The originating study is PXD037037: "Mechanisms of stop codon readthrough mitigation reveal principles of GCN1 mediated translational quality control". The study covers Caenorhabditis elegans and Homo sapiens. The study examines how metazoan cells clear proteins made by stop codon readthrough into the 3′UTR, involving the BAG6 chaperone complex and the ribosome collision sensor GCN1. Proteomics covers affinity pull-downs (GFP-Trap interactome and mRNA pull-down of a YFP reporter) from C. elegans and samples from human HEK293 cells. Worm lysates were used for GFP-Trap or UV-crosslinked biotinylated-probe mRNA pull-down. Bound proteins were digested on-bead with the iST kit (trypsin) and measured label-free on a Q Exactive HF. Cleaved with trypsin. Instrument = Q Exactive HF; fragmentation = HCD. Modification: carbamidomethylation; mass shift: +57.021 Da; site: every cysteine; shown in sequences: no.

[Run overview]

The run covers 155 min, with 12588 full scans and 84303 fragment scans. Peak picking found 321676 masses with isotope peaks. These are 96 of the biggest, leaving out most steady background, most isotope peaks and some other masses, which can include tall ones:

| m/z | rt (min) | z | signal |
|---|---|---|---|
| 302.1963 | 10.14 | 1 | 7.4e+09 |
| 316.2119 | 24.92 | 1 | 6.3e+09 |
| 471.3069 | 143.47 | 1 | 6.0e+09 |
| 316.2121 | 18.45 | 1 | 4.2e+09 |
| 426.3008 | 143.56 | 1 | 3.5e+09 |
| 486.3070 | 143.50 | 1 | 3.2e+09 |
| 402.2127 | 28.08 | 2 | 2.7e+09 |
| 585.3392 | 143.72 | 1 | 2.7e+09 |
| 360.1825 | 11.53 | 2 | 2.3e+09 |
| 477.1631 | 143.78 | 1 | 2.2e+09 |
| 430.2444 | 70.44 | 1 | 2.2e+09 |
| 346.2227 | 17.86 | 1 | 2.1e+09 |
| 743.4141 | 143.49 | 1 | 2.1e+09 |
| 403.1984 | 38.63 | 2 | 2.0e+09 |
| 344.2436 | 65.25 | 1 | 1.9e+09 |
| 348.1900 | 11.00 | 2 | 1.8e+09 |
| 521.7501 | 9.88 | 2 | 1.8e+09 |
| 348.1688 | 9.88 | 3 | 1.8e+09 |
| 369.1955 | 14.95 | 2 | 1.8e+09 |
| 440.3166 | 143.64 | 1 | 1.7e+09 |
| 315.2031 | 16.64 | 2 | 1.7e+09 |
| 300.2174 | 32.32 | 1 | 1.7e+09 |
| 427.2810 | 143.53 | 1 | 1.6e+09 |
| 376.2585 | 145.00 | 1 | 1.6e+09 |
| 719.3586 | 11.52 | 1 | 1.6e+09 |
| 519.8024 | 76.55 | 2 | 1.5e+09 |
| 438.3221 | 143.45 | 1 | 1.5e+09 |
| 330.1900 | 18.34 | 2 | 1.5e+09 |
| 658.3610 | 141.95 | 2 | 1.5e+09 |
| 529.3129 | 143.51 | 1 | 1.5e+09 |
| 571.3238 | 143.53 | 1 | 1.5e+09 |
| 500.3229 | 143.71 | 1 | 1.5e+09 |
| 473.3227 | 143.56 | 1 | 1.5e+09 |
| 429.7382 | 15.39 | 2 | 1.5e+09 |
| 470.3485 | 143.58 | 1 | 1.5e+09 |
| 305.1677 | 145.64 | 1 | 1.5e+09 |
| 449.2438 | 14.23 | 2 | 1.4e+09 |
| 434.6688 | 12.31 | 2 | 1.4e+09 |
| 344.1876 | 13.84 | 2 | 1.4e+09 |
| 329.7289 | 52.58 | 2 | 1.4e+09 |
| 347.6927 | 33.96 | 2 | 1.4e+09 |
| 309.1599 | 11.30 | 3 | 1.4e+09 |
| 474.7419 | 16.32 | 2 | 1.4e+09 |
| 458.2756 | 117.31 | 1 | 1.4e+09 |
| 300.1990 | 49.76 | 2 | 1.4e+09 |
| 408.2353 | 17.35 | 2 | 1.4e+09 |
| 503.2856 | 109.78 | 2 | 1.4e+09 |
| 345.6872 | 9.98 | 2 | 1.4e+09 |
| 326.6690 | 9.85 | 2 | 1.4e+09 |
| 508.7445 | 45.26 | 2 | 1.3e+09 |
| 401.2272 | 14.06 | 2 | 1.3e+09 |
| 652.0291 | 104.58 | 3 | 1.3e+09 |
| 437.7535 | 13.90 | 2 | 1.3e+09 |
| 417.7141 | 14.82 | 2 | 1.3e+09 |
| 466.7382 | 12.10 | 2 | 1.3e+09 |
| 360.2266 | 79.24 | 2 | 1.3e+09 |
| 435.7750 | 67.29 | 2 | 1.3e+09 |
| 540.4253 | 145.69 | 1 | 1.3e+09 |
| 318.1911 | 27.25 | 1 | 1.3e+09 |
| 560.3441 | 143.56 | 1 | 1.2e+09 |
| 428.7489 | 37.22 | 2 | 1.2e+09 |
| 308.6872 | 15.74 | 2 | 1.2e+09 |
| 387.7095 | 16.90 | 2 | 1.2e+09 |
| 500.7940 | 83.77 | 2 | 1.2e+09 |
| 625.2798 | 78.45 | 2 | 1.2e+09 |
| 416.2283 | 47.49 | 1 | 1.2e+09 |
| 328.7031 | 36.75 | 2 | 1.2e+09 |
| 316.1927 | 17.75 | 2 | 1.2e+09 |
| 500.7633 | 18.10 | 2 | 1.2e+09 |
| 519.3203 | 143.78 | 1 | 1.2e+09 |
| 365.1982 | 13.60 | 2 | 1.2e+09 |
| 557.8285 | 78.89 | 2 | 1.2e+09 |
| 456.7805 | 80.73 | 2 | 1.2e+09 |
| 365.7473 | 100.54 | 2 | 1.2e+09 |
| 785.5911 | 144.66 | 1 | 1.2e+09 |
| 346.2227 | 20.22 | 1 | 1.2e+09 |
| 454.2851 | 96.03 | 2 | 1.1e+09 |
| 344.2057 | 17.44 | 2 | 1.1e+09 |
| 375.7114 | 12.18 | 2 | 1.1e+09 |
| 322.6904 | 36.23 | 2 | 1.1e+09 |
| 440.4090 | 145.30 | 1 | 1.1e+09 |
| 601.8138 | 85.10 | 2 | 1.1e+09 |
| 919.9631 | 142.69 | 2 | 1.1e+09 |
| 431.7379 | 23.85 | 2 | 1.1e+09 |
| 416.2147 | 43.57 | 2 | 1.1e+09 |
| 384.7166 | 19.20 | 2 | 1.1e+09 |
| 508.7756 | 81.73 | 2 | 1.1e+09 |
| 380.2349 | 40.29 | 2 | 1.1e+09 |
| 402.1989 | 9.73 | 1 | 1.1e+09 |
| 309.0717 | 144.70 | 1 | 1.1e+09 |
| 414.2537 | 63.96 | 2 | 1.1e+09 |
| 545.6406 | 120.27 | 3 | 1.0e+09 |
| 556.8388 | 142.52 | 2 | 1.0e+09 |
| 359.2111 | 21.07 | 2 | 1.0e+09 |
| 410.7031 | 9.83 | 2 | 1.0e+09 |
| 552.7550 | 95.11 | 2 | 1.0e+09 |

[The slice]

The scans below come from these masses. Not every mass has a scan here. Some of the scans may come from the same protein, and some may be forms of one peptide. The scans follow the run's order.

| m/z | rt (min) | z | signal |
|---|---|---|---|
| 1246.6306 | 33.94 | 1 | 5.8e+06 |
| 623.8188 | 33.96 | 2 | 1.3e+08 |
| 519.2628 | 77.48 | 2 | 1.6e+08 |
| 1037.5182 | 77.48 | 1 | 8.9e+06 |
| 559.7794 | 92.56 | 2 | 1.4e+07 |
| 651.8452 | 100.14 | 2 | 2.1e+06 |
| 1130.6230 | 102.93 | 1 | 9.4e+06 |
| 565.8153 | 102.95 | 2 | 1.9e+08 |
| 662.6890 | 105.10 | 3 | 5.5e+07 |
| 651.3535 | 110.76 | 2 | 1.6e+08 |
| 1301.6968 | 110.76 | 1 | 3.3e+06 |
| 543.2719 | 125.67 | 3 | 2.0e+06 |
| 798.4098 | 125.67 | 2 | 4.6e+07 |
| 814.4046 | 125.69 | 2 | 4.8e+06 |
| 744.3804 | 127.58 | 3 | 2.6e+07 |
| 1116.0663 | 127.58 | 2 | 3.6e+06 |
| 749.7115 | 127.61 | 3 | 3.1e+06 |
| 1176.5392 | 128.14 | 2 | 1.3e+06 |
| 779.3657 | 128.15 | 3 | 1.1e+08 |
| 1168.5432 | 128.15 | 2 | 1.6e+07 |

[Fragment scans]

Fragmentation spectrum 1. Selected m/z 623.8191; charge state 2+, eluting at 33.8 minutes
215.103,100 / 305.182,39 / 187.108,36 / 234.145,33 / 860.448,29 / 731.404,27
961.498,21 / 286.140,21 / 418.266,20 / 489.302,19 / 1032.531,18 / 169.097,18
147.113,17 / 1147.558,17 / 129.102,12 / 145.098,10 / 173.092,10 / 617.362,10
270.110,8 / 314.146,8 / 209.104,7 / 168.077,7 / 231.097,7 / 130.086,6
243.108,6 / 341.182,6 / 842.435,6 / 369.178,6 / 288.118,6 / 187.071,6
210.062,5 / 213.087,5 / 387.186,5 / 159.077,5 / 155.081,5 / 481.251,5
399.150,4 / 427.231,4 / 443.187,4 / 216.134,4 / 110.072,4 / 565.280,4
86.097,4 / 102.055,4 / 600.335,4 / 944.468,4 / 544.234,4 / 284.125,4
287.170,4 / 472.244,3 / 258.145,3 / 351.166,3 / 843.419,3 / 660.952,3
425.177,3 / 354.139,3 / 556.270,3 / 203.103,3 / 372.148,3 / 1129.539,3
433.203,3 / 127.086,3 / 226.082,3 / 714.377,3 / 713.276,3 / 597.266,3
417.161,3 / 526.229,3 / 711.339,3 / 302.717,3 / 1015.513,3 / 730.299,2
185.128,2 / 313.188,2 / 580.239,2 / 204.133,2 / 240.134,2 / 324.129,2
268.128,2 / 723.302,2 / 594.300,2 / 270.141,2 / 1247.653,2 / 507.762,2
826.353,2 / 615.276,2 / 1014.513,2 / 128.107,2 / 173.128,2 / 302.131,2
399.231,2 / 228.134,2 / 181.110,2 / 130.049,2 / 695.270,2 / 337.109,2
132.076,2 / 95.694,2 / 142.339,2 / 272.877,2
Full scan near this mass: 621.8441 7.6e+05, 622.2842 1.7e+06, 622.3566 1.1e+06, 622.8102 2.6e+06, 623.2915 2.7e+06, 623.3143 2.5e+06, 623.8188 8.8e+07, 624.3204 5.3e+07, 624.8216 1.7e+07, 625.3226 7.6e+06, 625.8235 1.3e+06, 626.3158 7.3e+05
Fragment annotation:
ion	m/z
y1 +K	147.11
y2 +S	234.15
y3 +A	305.18
y4 +L	418.27
y5 +A	489.30
y6 +Q	617.36
y7 +N	731.40
y8 +E	860.45
y9 +T	961.50
y9++	481.25
y10 +A	1032.53
y11 +D	1147.56
b2 +VD	215.10
b3 +A	286.14
b4 +T	387.19
y1-H2O	129.10
y1-NH3	130.09
y2-H2O	216.13
y3-H2O	287.17
y6-NH3	600.34
y7-NH3	714.38
y8-H2O	842.44
y8-NH3	843.42
y9-NH3	944.47
y9-H2O++	472.24
y10-H2O	1014.51
y10-NH3	1015.51
y10-H2O++	507.76
y11-H2O	1129.54
y11-H2O++	565.28
b3-H2O	268.13
b4-H2O	369.18
a2	187.11
a3	258.15
internal-AT-CO	145.10
internal-AT-H2O	155.08
internal-AS	159.08
internal-AT	173.09
internal-AL	185.13
internal-DA	187.07
internal-TE-CO	203.10
internal-TE-H2O	213.09
internal-TE	231.10
internal-NQ	243.11
internal-DAT-H2O	270.11
internal-DAT	288.12
internal-QAL	313.19
internal-NQA	314.15
internal-DATE	417.16
internal-NQAL	427.23
internal-ENQA	443.19
imm(L/I)	86.10
imm(E)	102.06
Sequence: VDATENQALASK
Match confidence: near certain
Alternatives: none
Protein: Protein disulfide-isomerase 1 (pdi-1, Q17967)

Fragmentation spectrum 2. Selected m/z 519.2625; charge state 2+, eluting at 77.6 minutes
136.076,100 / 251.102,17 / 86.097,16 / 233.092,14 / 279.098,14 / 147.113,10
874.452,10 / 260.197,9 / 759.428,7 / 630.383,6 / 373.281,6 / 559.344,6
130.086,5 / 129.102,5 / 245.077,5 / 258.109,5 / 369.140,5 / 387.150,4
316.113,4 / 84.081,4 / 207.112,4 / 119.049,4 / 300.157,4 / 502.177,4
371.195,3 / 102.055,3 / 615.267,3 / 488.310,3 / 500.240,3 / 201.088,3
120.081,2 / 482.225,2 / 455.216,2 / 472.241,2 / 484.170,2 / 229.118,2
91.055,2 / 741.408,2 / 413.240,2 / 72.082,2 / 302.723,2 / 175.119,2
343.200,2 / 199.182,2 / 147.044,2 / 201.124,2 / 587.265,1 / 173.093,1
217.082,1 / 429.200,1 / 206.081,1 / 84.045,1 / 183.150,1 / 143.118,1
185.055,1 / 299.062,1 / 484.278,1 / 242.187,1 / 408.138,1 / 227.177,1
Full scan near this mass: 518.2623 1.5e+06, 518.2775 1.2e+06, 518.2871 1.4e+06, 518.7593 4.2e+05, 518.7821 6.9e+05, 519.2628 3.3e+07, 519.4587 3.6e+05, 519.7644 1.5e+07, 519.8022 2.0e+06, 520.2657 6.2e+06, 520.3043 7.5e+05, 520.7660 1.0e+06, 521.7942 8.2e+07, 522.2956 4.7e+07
Fragment annotation:
ion	m/z
y1 +K	147.11
y2 +L	260.20
y3 +L	373.28
y4 +D	488.31
y5 +A	559.34
y6 +A	630.38
y7 +E	759.43
y8 +D	874.45
b2 +YD	279.10
b3 +E	408.14
y1-H2O	129.10
y1-NH3	130.09
y2-H2O	242.19
y7-H2O	741.41
a2	251.10
internal-EA-CO	173.09
internal-LL-CO	199.18
internal-EA	201.09
internal-DL-CO	201.12
internal-DE-CO	217.08
internal-LL	227.18
internal-DL	229.12
internal-DE	245.08
internal-AAD	258.11
internal-ADL	300.16
internal-DEA	316.11
internal-AADL	371.20
internal-DEAA	387.15
internal-ADLL	413.24
imm(E-H2O)	84.05
imm(K-NH3)	84.08
imm(L/I)	86.10
imm(E)	102.06
imm(Y)	136.08
Sequence: YDEAADLLK
Match confidence: near certain
Alternatives: none
Protein: Protein disulfide-isomerase 1 (pdi-1, Q17967)

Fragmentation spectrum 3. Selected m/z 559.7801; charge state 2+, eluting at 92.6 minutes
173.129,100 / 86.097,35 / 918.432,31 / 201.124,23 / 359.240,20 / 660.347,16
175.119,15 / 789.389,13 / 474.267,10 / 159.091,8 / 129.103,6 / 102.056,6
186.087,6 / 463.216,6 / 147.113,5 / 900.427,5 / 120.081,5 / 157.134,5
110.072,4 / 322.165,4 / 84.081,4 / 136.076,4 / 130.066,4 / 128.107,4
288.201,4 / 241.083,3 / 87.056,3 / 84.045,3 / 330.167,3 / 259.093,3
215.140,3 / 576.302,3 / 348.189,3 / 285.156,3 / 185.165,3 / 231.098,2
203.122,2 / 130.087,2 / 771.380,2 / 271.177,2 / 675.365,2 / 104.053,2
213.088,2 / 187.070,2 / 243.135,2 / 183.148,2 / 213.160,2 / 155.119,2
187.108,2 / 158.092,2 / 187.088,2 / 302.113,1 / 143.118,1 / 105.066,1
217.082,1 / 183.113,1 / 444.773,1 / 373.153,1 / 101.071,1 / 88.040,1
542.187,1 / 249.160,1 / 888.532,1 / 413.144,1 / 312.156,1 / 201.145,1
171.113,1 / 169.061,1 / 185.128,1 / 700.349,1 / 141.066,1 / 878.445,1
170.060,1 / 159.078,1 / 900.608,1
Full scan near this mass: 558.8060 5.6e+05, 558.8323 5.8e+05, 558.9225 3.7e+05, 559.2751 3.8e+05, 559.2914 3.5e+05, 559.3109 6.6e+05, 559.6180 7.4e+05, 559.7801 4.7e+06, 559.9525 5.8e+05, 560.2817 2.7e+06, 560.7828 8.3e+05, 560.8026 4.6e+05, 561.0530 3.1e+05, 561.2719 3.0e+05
Fragment annotation:
ion	m/z
y1 +R	175.12
y2 +I	288.20
y3 +A	359.24
y4 +D	474.27
y5 +W	660.35
y6 +E	789.39
y7 +E	918.43
b2 +SI	201.12
b3 +E	330.17
y1-NH3	158.09
y2-NH3	271.18
y5-NH3++	322.17
y6-H2O	771.38
y7-H2O	900.43
b2-H2O	183.11
b3-H2O	312.16
a2	173.13
internal-AI-CO	157.13
internal-DA-CO	159.08
internal-AI	185.13
internal-DA	187.07
internal-IE-CO	215.14
internal-EE-CO	231.10
internal-EE-H2O	241.08
internal-IE	243.14
internal-EE	259.09
internal-WD	302.11
internal-WDA	373.15
imm(E-H2O)	84.05
imm(L/I)	86.10
imm(D)	88.04
imm(E)	102.06
imm(W)	159.09
Sequence: SIEEWDAIR
Match confidence: near certain
Alternatives: none
Protein: C-type lectin domain-containing protein 87 (clec-87, Q9XVS3)

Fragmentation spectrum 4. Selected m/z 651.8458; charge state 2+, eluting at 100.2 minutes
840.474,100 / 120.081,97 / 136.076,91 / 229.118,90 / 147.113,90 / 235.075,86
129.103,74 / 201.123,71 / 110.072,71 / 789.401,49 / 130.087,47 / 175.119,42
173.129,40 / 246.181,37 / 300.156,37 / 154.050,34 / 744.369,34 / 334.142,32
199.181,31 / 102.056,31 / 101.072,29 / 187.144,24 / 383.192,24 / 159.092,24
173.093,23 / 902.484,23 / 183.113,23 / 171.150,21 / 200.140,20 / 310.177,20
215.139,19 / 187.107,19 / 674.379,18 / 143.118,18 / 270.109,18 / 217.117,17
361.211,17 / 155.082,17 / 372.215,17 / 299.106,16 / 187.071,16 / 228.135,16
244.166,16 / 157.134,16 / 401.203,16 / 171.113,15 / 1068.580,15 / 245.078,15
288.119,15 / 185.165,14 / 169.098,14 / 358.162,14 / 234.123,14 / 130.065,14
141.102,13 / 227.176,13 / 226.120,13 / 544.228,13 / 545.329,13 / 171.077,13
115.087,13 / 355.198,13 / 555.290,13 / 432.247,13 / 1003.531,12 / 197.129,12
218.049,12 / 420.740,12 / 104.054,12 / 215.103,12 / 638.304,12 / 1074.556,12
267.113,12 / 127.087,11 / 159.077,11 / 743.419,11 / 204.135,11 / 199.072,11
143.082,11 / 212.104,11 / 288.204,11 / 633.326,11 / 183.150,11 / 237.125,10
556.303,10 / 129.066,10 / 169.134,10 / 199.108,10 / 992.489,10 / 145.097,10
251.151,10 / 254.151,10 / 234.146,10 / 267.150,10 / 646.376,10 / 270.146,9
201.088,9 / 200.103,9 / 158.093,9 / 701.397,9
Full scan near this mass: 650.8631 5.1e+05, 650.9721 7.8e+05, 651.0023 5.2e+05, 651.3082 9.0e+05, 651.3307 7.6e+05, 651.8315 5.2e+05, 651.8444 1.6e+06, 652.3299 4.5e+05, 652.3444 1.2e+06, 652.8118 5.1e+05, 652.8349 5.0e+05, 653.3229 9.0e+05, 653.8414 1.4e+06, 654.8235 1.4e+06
Fragment annotation:
ion	m/z
y1 +K	147.11
y2 +V	246.18
y3 +D	361.21
y4 +A	432.25
y5 +L	545.33
y6 +E	674.38
y7 +N(deam)	789.40
y8 +L	902.48
y9 +T	1003.53
b2 +LD	229.12
b3 +A	300.16
b4 +T	401.20
y1-H2O	129.10
y1-NH3	130.09
b4-H2O	383.19
a2	201.12
internal-DAT-H2O	270.11
internal-DAT	288.12
internal-LN(deam)E	358.16
imm(E)	102.06
Sequence: LDATLN(deam)ELADVK
Match confidence: near certain
Alternatives: none
Protein: Protein disulfide-isomerase 1 (pdi-1, Q17967)

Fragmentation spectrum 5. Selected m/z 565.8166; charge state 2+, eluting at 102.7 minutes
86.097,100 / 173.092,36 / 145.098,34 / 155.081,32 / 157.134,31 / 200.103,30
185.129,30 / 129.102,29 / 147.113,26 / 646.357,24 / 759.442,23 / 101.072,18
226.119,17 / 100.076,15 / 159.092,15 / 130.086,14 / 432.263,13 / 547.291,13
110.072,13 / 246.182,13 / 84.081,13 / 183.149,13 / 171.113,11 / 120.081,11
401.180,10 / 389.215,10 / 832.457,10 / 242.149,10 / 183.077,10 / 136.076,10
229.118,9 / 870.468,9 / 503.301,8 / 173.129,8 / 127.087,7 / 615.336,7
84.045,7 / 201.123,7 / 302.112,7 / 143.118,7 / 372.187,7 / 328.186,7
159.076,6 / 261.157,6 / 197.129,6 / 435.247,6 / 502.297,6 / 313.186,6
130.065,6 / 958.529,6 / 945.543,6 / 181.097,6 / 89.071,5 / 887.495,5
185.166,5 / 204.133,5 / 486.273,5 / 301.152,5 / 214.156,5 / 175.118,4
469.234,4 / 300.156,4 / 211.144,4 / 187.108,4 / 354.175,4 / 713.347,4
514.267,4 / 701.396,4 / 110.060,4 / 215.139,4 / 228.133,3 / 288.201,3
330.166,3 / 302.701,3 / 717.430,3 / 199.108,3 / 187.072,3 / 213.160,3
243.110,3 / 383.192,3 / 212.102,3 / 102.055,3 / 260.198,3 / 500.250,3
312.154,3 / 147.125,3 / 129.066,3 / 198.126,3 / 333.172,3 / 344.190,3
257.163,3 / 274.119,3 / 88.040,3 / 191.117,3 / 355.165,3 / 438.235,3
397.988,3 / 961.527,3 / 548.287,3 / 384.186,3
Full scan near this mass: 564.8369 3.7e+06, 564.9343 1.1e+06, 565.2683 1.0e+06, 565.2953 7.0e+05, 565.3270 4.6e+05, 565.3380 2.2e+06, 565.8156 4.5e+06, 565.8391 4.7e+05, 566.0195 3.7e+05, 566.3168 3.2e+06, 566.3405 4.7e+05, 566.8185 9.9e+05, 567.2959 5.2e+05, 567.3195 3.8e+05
Fragment annotation:
ion	m/z
y1 +K	147.11
y2 +V	246.18
y3 +W	432.26
y4 +D	547.29
y5 +V	646.36
y6 +I	759.44
y7 +Q	887.50
y8 +A	958.53
b2 +AT	173.09
b4 +AQ	372.19
y1-H2O	129.10
y1-NH3	130.09
y7-NH3	870.47
y7-H2O++	435.25
b2-H2O	155.08
b3-H2O	226.12
b4-H2O	354.18
b4-NH3	355.17
a2	145.10
a4	344.19
internal-IV-CO	185.17
internal-AQ	200.10
internal-IV	213.16
internal-QI-CO	214.16
internal-QI	242.15
internal-DW-CO	274.12
internal-TAQ	301.15
internal-DW	302.11
internal-AQI	313.19
internal-IVD	328.19
internal-VDW	401.18
internal-VDWV	500.25
internal-IVDW	514.27
imm(Q-NH3)	84.05
imm(K-NH3)	84.08
imm(L/I)	86.10
imm(D)	88.04
imm(Q)	101.07
imm(W)	159.09
Sequence: ATAQIVDWVK
Match confidence: near certain
Alternatives: none
Protein: Protein disulfide-isomerase 1 (pdi-1, Q17967)

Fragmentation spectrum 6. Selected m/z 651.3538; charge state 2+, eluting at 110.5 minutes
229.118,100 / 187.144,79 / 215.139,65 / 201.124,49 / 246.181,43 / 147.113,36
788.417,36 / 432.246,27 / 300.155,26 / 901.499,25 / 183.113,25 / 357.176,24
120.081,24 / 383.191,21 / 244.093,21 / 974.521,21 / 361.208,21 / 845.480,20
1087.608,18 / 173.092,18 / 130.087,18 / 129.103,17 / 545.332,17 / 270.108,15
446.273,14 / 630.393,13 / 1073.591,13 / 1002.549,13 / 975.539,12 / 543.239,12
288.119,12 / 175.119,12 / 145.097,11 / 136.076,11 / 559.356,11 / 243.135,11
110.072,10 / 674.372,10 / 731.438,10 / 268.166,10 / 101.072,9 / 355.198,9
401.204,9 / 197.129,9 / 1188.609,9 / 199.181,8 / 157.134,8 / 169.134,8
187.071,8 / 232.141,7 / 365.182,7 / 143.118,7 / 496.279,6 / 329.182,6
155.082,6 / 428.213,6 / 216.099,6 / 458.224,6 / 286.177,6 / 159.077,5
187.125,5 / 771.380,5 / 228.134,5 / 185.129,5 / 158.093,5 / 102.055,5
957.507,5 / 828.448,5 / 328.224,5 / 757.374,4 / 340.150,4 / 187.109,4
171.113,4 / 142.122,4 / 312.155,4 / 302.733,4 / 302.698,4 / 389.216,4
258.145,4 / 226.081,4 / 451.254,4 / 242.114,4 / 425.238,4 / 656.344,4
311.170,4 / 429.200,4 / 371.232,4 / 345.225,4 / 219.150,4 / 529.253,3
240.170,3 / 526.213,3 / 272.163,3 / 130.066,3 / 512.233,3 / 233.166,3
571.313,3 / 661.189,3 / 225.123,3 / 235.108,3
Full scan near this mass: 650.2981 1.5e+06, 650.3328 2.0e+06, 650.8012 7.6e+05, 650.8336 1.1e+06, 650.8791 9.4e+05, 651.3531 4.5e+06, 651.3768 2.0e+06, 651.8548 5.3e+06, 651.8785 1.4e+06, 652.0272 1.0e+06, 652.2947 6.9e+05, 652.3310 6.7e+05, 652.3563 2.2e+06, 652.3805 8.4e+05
Relative to scan 4, the neutral mass is about 0.98 Da lighter. Recurring here: scan 4's b3, b4, y1, y2, y3, y4, y5 and y6. Shifted by that mass: that scan's y7 to 788.42, y8 to 901.50, y9 to 1002.55.
Fragment annotation:
ion	m/z
y1 +K	147.11
y2 +V	246.18
y3 +D	361.21
y4 +A	432.25
y5 +L	545.33
y6 +E	674.37
y7 +N	788.42
y8 +L	901.50
y8++	451.25
y9 +T	1002.55
y10 +A	1073.59
y11 +D	1188.61
b2 +LD	229.12
b3 +A	300.16
b4 +T	401.20
b7 +LNE	757.37
y1-H2O	129.10
y1-NH3	130.09
b4-H2O	383.19
b5-H2O	496.28
a2	201.12
a3	272.16
internal-ATL-H2O	268.17
internal-DAT-H2O	270.11
internal-ATL	286.18
internal-DAT	288.12
internal-TLN-H2O	311.17
internal-TLN	329.18
internal-LNE	357.18
internal-NELA	428.21
internal-ELAD	429.20
internal-TLNE	458.22
imm(E)	102.06
Sequence: LDATLNELADVK
Match confidence: near certain
Alternatives: none
Protein: Protein disulfide-isomerase 1 (pdi-1, Q17967)
Apparently also in the isolation window: TLLENTAITIGR (2+), giving y1 175.12, b2 215.14, y2 232.14, b3 328.22, y3 345.23, y4 446.27, y5 559.36, b5 571.31, y6 630.39, y7 731.44, y8 845.48, y10 1087.61

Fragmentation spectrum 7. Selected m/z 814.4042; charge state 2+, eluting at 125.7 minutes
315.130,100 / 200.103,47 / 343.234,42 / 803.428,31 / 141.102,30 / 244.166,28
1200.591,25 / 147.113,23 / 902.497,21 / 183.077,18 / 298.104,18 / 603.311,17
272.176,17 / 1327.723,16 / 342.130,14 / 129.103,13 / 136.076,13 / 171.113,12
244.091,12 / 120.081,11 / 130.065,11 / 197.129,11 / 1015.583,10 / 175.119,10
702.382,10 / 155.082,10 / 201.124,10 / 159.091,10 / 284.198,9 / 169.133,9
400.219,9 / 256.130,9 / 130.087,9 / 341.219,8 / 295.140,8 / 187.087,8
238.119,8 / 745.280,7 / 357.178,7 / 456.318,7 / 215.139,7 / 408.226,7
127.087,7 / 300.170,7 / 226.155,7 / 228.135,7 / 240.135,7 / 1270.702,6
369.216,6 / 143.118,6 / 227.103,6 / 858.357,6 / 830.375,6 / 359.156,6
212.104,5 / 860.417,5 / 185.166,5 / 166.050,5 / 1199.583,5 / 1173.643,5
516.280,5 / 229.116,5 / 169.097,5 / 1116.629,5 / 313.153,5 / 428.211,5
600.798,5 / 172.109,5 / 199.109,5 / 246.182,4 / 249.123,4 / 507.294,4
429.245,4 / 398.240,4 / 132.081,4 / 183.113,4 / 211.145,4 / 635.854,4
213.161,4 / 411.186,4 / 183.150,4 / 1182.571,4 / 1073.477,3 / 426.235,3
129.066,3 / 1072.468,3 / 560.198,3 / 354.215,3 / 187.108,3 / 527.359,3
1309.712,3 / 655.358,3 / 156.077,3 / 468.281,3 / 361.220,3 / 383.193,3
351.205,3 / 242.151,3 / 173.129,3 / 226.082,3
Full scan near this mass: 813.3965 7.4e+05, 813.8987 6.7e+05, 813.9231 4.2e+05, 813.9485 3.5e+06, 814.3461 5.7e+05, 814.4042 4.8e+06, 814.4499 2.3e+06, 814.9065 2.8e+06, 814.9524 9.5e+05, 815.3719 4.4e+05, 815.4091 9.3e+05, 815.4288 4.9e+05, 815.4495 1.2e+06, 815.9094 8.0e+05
Fragment annotation:
ion	m/z
y1 +K	147.11
y2 +V	246.18
y3 +P	343.23
y4 +L	456.32
y5 +A	527.36
y10	1200.59
y10++	600.80
b2 +AQ	200.10
b3 +D	315.13
b4 +L	428.21
y1-H2O	129.10
y1-NH3	130.09
y10-H2O	1182.57
b2-NH3	183.08
b3-NH3	298.10
b4-NH3	411.19
a2	172.11
a4	400.22
internal-PED	342.13
internal-QDL	357.18
internal-PEDW(diox)	560.20
internal-PEDW(diox)NA	745.28
imm(W)	159.09
Sequence: AQDLPEDW(diox)NALPVK
Match confidence: very likely
Alternatives: none
Protein: Protein disulfide-isomerase 1 (pdi-1, Q17967)

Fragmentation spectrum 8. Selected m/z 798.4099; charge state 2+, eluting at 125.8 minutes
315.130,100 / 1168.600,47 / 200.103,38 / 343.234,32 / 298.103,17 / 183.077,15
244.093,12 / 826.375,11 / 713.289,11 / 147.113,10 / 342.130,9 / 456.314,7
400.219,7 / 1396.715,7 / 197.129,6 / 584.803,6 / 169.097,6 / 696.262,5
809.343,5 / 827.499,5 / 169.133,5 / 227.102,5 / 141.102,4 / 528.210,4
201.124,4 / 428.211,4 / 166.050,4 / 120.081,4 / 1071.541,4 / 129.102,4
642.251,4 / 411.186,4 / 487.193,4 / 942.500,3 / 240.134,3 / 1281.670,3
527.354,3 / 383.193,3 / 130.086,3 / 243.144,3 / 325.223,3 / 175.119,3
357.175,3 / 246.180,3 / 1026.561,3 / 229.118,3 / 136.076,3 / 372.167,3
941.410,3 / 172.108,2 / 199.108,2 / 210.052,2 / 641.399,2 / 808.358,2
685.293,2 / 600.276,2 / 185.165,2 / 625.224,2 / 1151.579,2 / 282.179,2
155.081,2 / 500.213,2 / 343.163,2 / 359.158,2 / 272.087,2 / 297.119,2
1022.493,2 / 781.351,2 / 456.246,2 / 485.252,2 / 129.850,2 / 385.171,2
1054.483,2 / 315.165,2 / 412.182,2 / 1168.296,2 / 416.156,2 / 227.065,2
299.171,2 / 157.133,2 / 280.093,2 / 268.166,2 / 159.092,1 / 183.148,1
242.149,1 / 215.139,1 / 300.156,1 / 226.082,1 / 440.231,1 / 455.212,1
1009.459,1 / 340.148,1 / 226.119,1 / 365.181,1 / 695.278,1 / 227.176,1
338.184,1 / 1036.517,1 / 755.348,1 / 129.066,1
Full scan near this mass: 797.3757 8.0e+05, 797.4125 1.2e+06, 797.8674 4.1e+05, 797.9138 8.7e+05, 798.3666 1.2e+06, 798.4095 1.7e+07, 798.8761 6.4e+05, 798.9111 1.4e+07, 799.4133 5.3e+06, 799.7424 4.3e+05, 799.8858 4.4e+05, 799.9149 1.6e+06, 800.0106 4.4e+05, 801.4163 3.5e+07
Compared with scan 7, this peptide measures about 31.99 Da lighter. Recurring here: that scan's b2, b3, b4, y1, y2, y3, y4 and y5. Shifted by that mass, divided by the ion's charge: that scan's y10 to 1168.60, y10++ to 584.80.
Fragment annotation:
ion	m/z
y1 +K	147.11
y2 +V	246.18
y3 +P	343.23
y4 +L	456.31
y5 +A	527.35
y6 +N	641.40
y8 +DW	942.50
y9 +E	1071.54
y10 +P	1168.60
y10++	584.80
y11 +L	1281.67
y12 +D	1396.72
b2 +AQ	200.10
b3 +D	315.13
b4 +L	428.21
y1-H2O	129.10
y1-NH3	130.09
y3-H2O	325.22
y10-NH3	1151.58
b2-NH3	183.08
b3-H2O	297.12
b3-NH3	298.10
b4-NH3	411.19
a2	172.11
a4	400.22
internal-PV-CO	169.13
internal-PV	197.13
internal-PE-CO	199.11
internal-DL-CO	201.12
internal-PE	227.10
internal-DL	229.12
internal-QD	244.09
internal-ALP	282.18
internal-NAL	299.17
internal-PED	342.13
internal-QDL	357.18
internal-WNA	372.17
internal-DWN	416.16
internal-DLPE	455.21
internal-WNAL	485.25
internal-DWNA	487.19
internal-PEDW	528.21
internal-PEDWN	642.25
internal-PEDWNA	713.29
imm(W)	159.09
Sequence: AQDLPEDWNALPVK
Match confidence: near certain
Alternatives: none
Protein: Protein disulfide-isomerase 1 (pdi-1, Q17967)

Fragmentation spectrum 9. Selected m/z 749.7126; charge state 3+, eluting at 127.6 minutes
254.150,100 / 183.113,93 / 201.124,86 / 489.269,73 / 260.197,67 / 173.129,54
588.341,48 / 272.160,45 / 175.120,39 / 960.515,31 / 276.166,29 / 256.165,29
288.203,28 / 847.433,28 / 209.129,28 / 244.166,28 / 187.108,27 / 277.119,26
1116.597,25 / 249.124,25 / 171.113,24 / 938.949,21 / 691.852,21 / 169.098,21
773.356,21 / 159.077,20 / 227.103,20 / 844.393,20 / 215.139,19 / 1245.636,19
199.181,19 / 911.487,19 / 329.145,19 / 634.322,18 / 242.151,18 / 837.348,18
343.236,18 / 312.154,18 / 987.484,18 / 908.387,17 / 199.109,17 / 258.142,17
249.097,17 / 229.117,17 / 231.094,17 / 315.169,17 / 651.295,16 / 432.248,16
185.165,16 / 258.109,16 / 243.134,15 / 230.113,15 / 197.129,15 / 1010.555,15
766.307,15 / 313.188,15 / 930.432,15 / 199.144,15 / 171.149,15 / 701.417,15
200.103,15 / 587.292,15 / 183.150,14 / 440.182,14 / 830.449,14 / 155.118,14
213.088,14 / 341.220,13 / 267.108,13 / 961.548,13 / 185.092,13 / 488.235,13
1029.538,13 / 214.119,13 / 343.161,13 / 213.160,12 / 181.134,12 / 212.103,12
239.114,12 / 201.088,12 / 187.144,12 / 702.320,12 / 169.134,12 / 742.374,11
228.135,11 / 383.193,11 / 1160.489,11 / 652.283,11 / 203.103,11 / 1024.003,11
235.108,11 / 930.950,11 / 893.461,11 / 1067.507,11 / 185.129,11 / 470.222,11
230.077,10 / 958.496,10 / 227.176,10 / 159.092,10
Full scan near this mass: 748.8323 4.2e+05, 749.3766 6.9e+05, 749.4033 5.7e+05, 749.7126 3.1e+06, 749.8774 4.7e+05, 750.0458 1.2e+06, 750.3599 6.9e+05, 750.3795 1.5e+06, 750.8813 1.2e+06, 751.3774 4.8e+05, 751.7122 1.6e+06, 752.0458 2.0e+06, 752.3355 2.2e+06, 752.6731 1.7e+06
Fragment annotation: -
Sequence: no reliable match

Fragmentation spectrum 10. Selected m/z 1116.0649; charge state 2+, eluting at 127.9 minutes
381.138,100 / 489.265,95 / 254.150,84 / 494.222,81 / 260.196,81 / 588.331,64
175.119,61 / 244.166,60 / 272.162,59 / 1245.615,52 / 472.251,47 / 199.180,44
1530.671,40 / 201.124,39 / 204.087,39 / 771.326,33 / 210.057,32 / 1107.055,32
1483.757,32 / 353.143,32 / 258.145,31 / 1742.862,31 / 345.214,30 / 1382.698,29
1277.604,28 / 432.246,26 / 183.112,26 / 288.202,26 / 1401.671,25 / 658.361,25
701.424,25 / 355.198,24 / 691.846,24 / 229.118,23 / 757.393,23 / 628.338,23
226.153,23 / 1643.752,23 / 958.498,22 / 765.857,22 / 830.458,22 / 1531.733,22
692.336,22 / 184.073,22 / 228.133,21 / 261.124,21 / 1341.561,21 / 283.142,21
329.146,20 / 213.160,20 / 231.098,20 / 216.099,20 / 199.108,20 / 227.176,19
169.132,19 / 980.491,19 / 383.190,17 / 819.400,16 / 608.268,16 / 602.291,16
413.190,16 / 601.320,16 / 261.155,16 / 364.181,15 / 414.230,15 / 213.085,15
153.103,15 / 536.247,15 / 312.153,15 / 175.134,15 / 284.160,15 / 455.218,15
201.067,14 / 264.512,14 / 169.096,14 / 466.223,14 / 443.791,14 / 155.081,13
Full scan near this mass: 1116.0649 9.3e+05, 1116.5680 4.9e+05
Fragment annotation:
ion	m/z
y2 +LK	260.20
y4 +GD	432.25
y5 +G	489.27
y6 +V	588.33
y7 +I	701.42
y8 +E	830.46
y12	1245.62
y13 +H	1382.70
y13++	691.85
y14 +T	1483.76
y18++	980.49
b2 +LS	201.12
b3 +A	272.16
b6 +VTE	601.32
b13	1401.67
b14++ +E	765.86
b16 +IV	1742.86
y4-H2O	414.23
b2-H2O	183.11
b3-H2O	254.15
b13-H2O++	692.34
a3	244.17
p-H2O++	1107.06
internal-SAV	258.15
internal-AQE	329.15
Sequence: LSAVTEFTHESAQEIVGGDLK
Match confidence: near certain
Alternatives: none
Protein: Protein disulfide-isomerase 1 (pdi-1, Q17967)

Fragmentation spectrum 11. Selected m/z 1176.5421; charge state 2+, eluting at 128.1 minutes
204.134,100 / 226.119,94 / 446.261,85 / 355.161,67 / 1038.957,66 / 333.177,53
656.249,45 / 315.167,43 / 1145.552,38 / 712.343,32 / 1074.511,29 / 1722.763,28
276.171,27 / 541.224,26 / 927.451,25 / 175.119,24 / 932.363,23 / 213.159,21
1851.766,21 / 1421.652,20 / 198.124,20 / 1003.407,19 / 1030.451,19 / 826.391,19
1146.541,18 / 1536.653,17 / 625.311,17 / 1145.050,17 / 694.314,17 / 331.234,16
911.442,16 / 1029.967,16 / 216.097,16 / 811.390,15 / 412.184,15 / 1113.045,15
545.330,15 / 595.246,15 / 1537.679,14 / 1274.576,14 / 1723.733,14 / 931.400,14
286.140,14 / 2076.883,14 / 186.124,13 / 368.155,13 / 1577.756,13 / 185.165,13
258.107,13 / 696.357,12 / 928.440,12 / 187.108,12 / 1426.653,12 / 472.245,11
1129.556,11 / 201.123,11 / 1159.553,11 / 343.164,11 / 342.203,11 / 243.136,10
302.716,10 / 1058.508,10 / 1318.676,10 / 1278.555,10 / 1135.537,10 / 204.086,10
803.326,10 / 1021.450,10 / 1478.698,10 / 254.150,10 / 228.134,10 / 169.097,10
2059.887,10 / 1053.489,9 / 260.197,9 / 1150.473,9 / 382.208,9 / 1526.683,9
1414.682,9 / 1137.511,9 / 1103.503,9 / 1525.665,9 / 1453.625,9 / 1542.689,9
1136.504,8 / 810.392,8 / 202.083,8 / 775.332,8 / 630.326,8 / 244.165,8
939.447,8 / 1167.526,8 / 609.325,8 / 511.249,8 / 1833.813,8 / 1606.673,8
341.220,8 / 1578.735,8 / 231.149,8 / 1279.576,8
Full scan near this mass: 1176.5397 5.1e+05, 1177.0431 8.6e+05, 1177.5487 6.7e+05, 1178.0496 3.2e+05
Fragment annotation: -
Sequence: unidentified

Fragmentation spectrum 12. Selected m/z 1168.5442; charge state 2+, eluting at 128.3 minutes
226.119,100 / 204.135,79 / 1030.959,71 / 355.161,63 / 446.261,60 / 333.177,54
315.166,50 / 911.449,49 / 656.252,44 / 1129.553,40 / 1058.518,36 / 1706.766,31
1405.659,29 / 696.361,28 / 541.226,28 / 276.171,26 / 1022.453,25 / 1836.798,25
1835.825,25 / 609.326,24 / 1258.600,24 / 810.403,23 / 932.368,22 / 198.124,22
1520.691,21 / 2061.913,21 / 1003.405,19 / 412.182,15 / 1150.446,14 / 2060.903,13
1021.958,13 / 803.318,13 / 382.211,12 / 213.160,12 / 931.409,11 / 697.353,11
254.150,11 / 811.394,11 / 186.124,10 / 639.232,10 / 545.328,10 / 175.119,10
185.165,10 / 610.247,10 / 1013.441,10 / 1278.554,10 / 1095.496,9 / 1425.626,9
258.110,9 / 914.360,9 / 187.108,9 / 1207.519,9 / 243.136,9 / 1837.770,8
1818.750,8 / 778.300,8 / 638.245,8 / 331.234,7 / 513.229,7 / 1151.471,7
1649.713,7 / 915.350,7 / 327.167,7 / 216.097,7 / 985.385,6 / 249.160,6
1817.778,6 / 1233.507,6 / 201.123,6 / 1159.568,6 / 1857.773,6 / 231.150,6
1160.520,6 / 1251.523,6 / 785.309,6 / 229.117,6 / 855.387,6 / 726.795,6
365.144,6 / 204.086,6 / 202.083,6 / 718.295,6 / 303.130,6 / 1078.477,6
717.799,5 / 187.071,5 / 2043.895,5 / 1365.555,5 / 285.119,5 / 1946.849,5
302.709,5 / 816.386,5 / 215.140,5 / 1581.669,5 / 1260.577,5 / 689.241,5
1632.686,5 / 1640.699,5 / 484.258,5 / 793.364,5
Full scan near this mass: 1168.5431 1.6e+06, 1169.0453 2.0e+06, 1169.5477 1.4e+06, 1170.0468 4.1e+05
Fragment annotation:
ion	m/z
y2 +GK	204.14
y3 +E	333.18
y4 +L	446.26
y5 +Y	609.33
y6 +S	696.36
y7 +N	810.40
y8 +T	911.45
y9 +F	1058.52
y10 +A	1129.55
y11 +E	1258.60
y12 +F	1405.66
y13 +D	1520.69
y14 +E	1649.71
y15 +G	1706.77
y16 +E	1835.83
y18 +PQ	2060.90
y18++	1030.96
b2 +FK	276.17
b7	816.39
b8 +D	931.41
b9 +F	1078.48
b10 +E	1207.52
b11 +A	1278.55
b12 +F	1425.63
b14 +TN	1640.70
b19++	1095.50
y2-H2O	186.12
y2-NH3	187.11
y3-H2O	315.17
y7-NH3	793.36
y14-NH3	1632.69
y16-H2O	1817.78
y16-NH3	1818.75
y17-NH3	1946.85
y18-NH3	2043.90
y18-H2O++	1021.96
y18-NH3++	1022.45
b4-NH3	484.26
b11-H2O	1260.58
b15-H2O++	855.39
internal-EG	187.07
internal-PQ-CO	198.12
internal-NS	202.08
internal-LE-CO	215.14
internal-TN	216.10
internal-PQ	226.12
internal-LE	243.14
internal-QE	258.11
internal-TNS-H2O	285.12
internal-TNS	303.13
internal-PQE	355.16
internal-NSY	365.14
internal-PQEG	412.18
internal-PQEGE	541.23
internal-PQEGED	656.25
y18 isotope	2061.91
Sequence: FKPQEGEDFEAFTNSYLEGK
Match confidence: near certain
Alternatives: none
Protein: Protein disulfide-isomerase 1 (pdi-1, Q17967)

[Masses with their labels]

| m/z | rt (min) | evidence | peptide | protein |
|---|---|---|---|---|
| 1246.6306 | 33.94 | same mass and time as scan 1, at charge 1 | VDATENQALASK | pdi-1 |
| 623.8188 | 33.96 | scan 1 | VDATENQALASK | pdi-1 |
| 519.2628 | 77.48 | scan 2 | YDEAADLLK | pdi-1 |
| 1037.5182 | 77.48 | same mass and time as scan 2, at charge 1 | YDEAADLLK | pdi-1 |
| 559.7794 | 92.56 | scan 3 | SIEEWDAIR | clec-87 |
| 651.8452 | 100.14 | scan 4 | LDATLN(deam)ELADVK | pdi-1 |
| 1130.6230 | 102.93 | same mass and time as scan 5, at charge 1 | ATAQIVDWVK | pdi-1 |
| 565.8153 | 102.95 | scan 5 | ATAQIVDWVK | pdi-1 |
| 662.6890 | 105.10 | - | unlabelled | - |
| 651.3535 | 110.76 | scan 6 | LDATLNELADVK | pdi-1 |
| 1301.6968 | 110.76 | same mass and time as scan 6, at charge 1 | LDATLNELADVK | pdi-1 |
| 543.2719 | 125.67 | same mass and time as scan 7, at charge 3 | AQDLPEDW(diox)NALPVK | pdi-1 |
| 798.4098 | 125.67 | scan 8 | AQDLPEDWNALPVK | pdi-1 |
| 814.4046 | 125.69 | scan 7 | AQDLPEDW(diox)NALPVK | pdi-1 |
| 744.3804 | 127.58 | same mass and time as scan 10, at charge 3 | LSAVTEFTHESAQEIVGGDLK | pdi-1 |
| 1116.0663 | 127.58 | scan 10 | LSAVTEFTHESAQEIVGGDLK | pdi-1 |
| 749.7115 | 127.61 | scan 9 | unlabelled | - |
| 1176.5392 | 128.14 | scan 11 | unlabelled | - |
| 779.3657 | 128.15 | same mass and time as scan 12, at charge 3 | FKPQEGEDFEAFTNSYLEGK | pdi-1 |
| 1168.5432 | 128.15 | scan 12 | FKPQEGEDFEAFTNSYLEGK | pdi-1 |

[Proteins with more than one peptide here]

- Scans 1, 2, 4, 5, 6, 7, 8, 10 and 12: 7 peptides of Protein disulfide-isomerase 1 (pdi-1, Q17967). These scans cover residues 62-70, 81-92, 117-126, 234-254, 327-346, 353-366 and 421-432 of its 485 residues.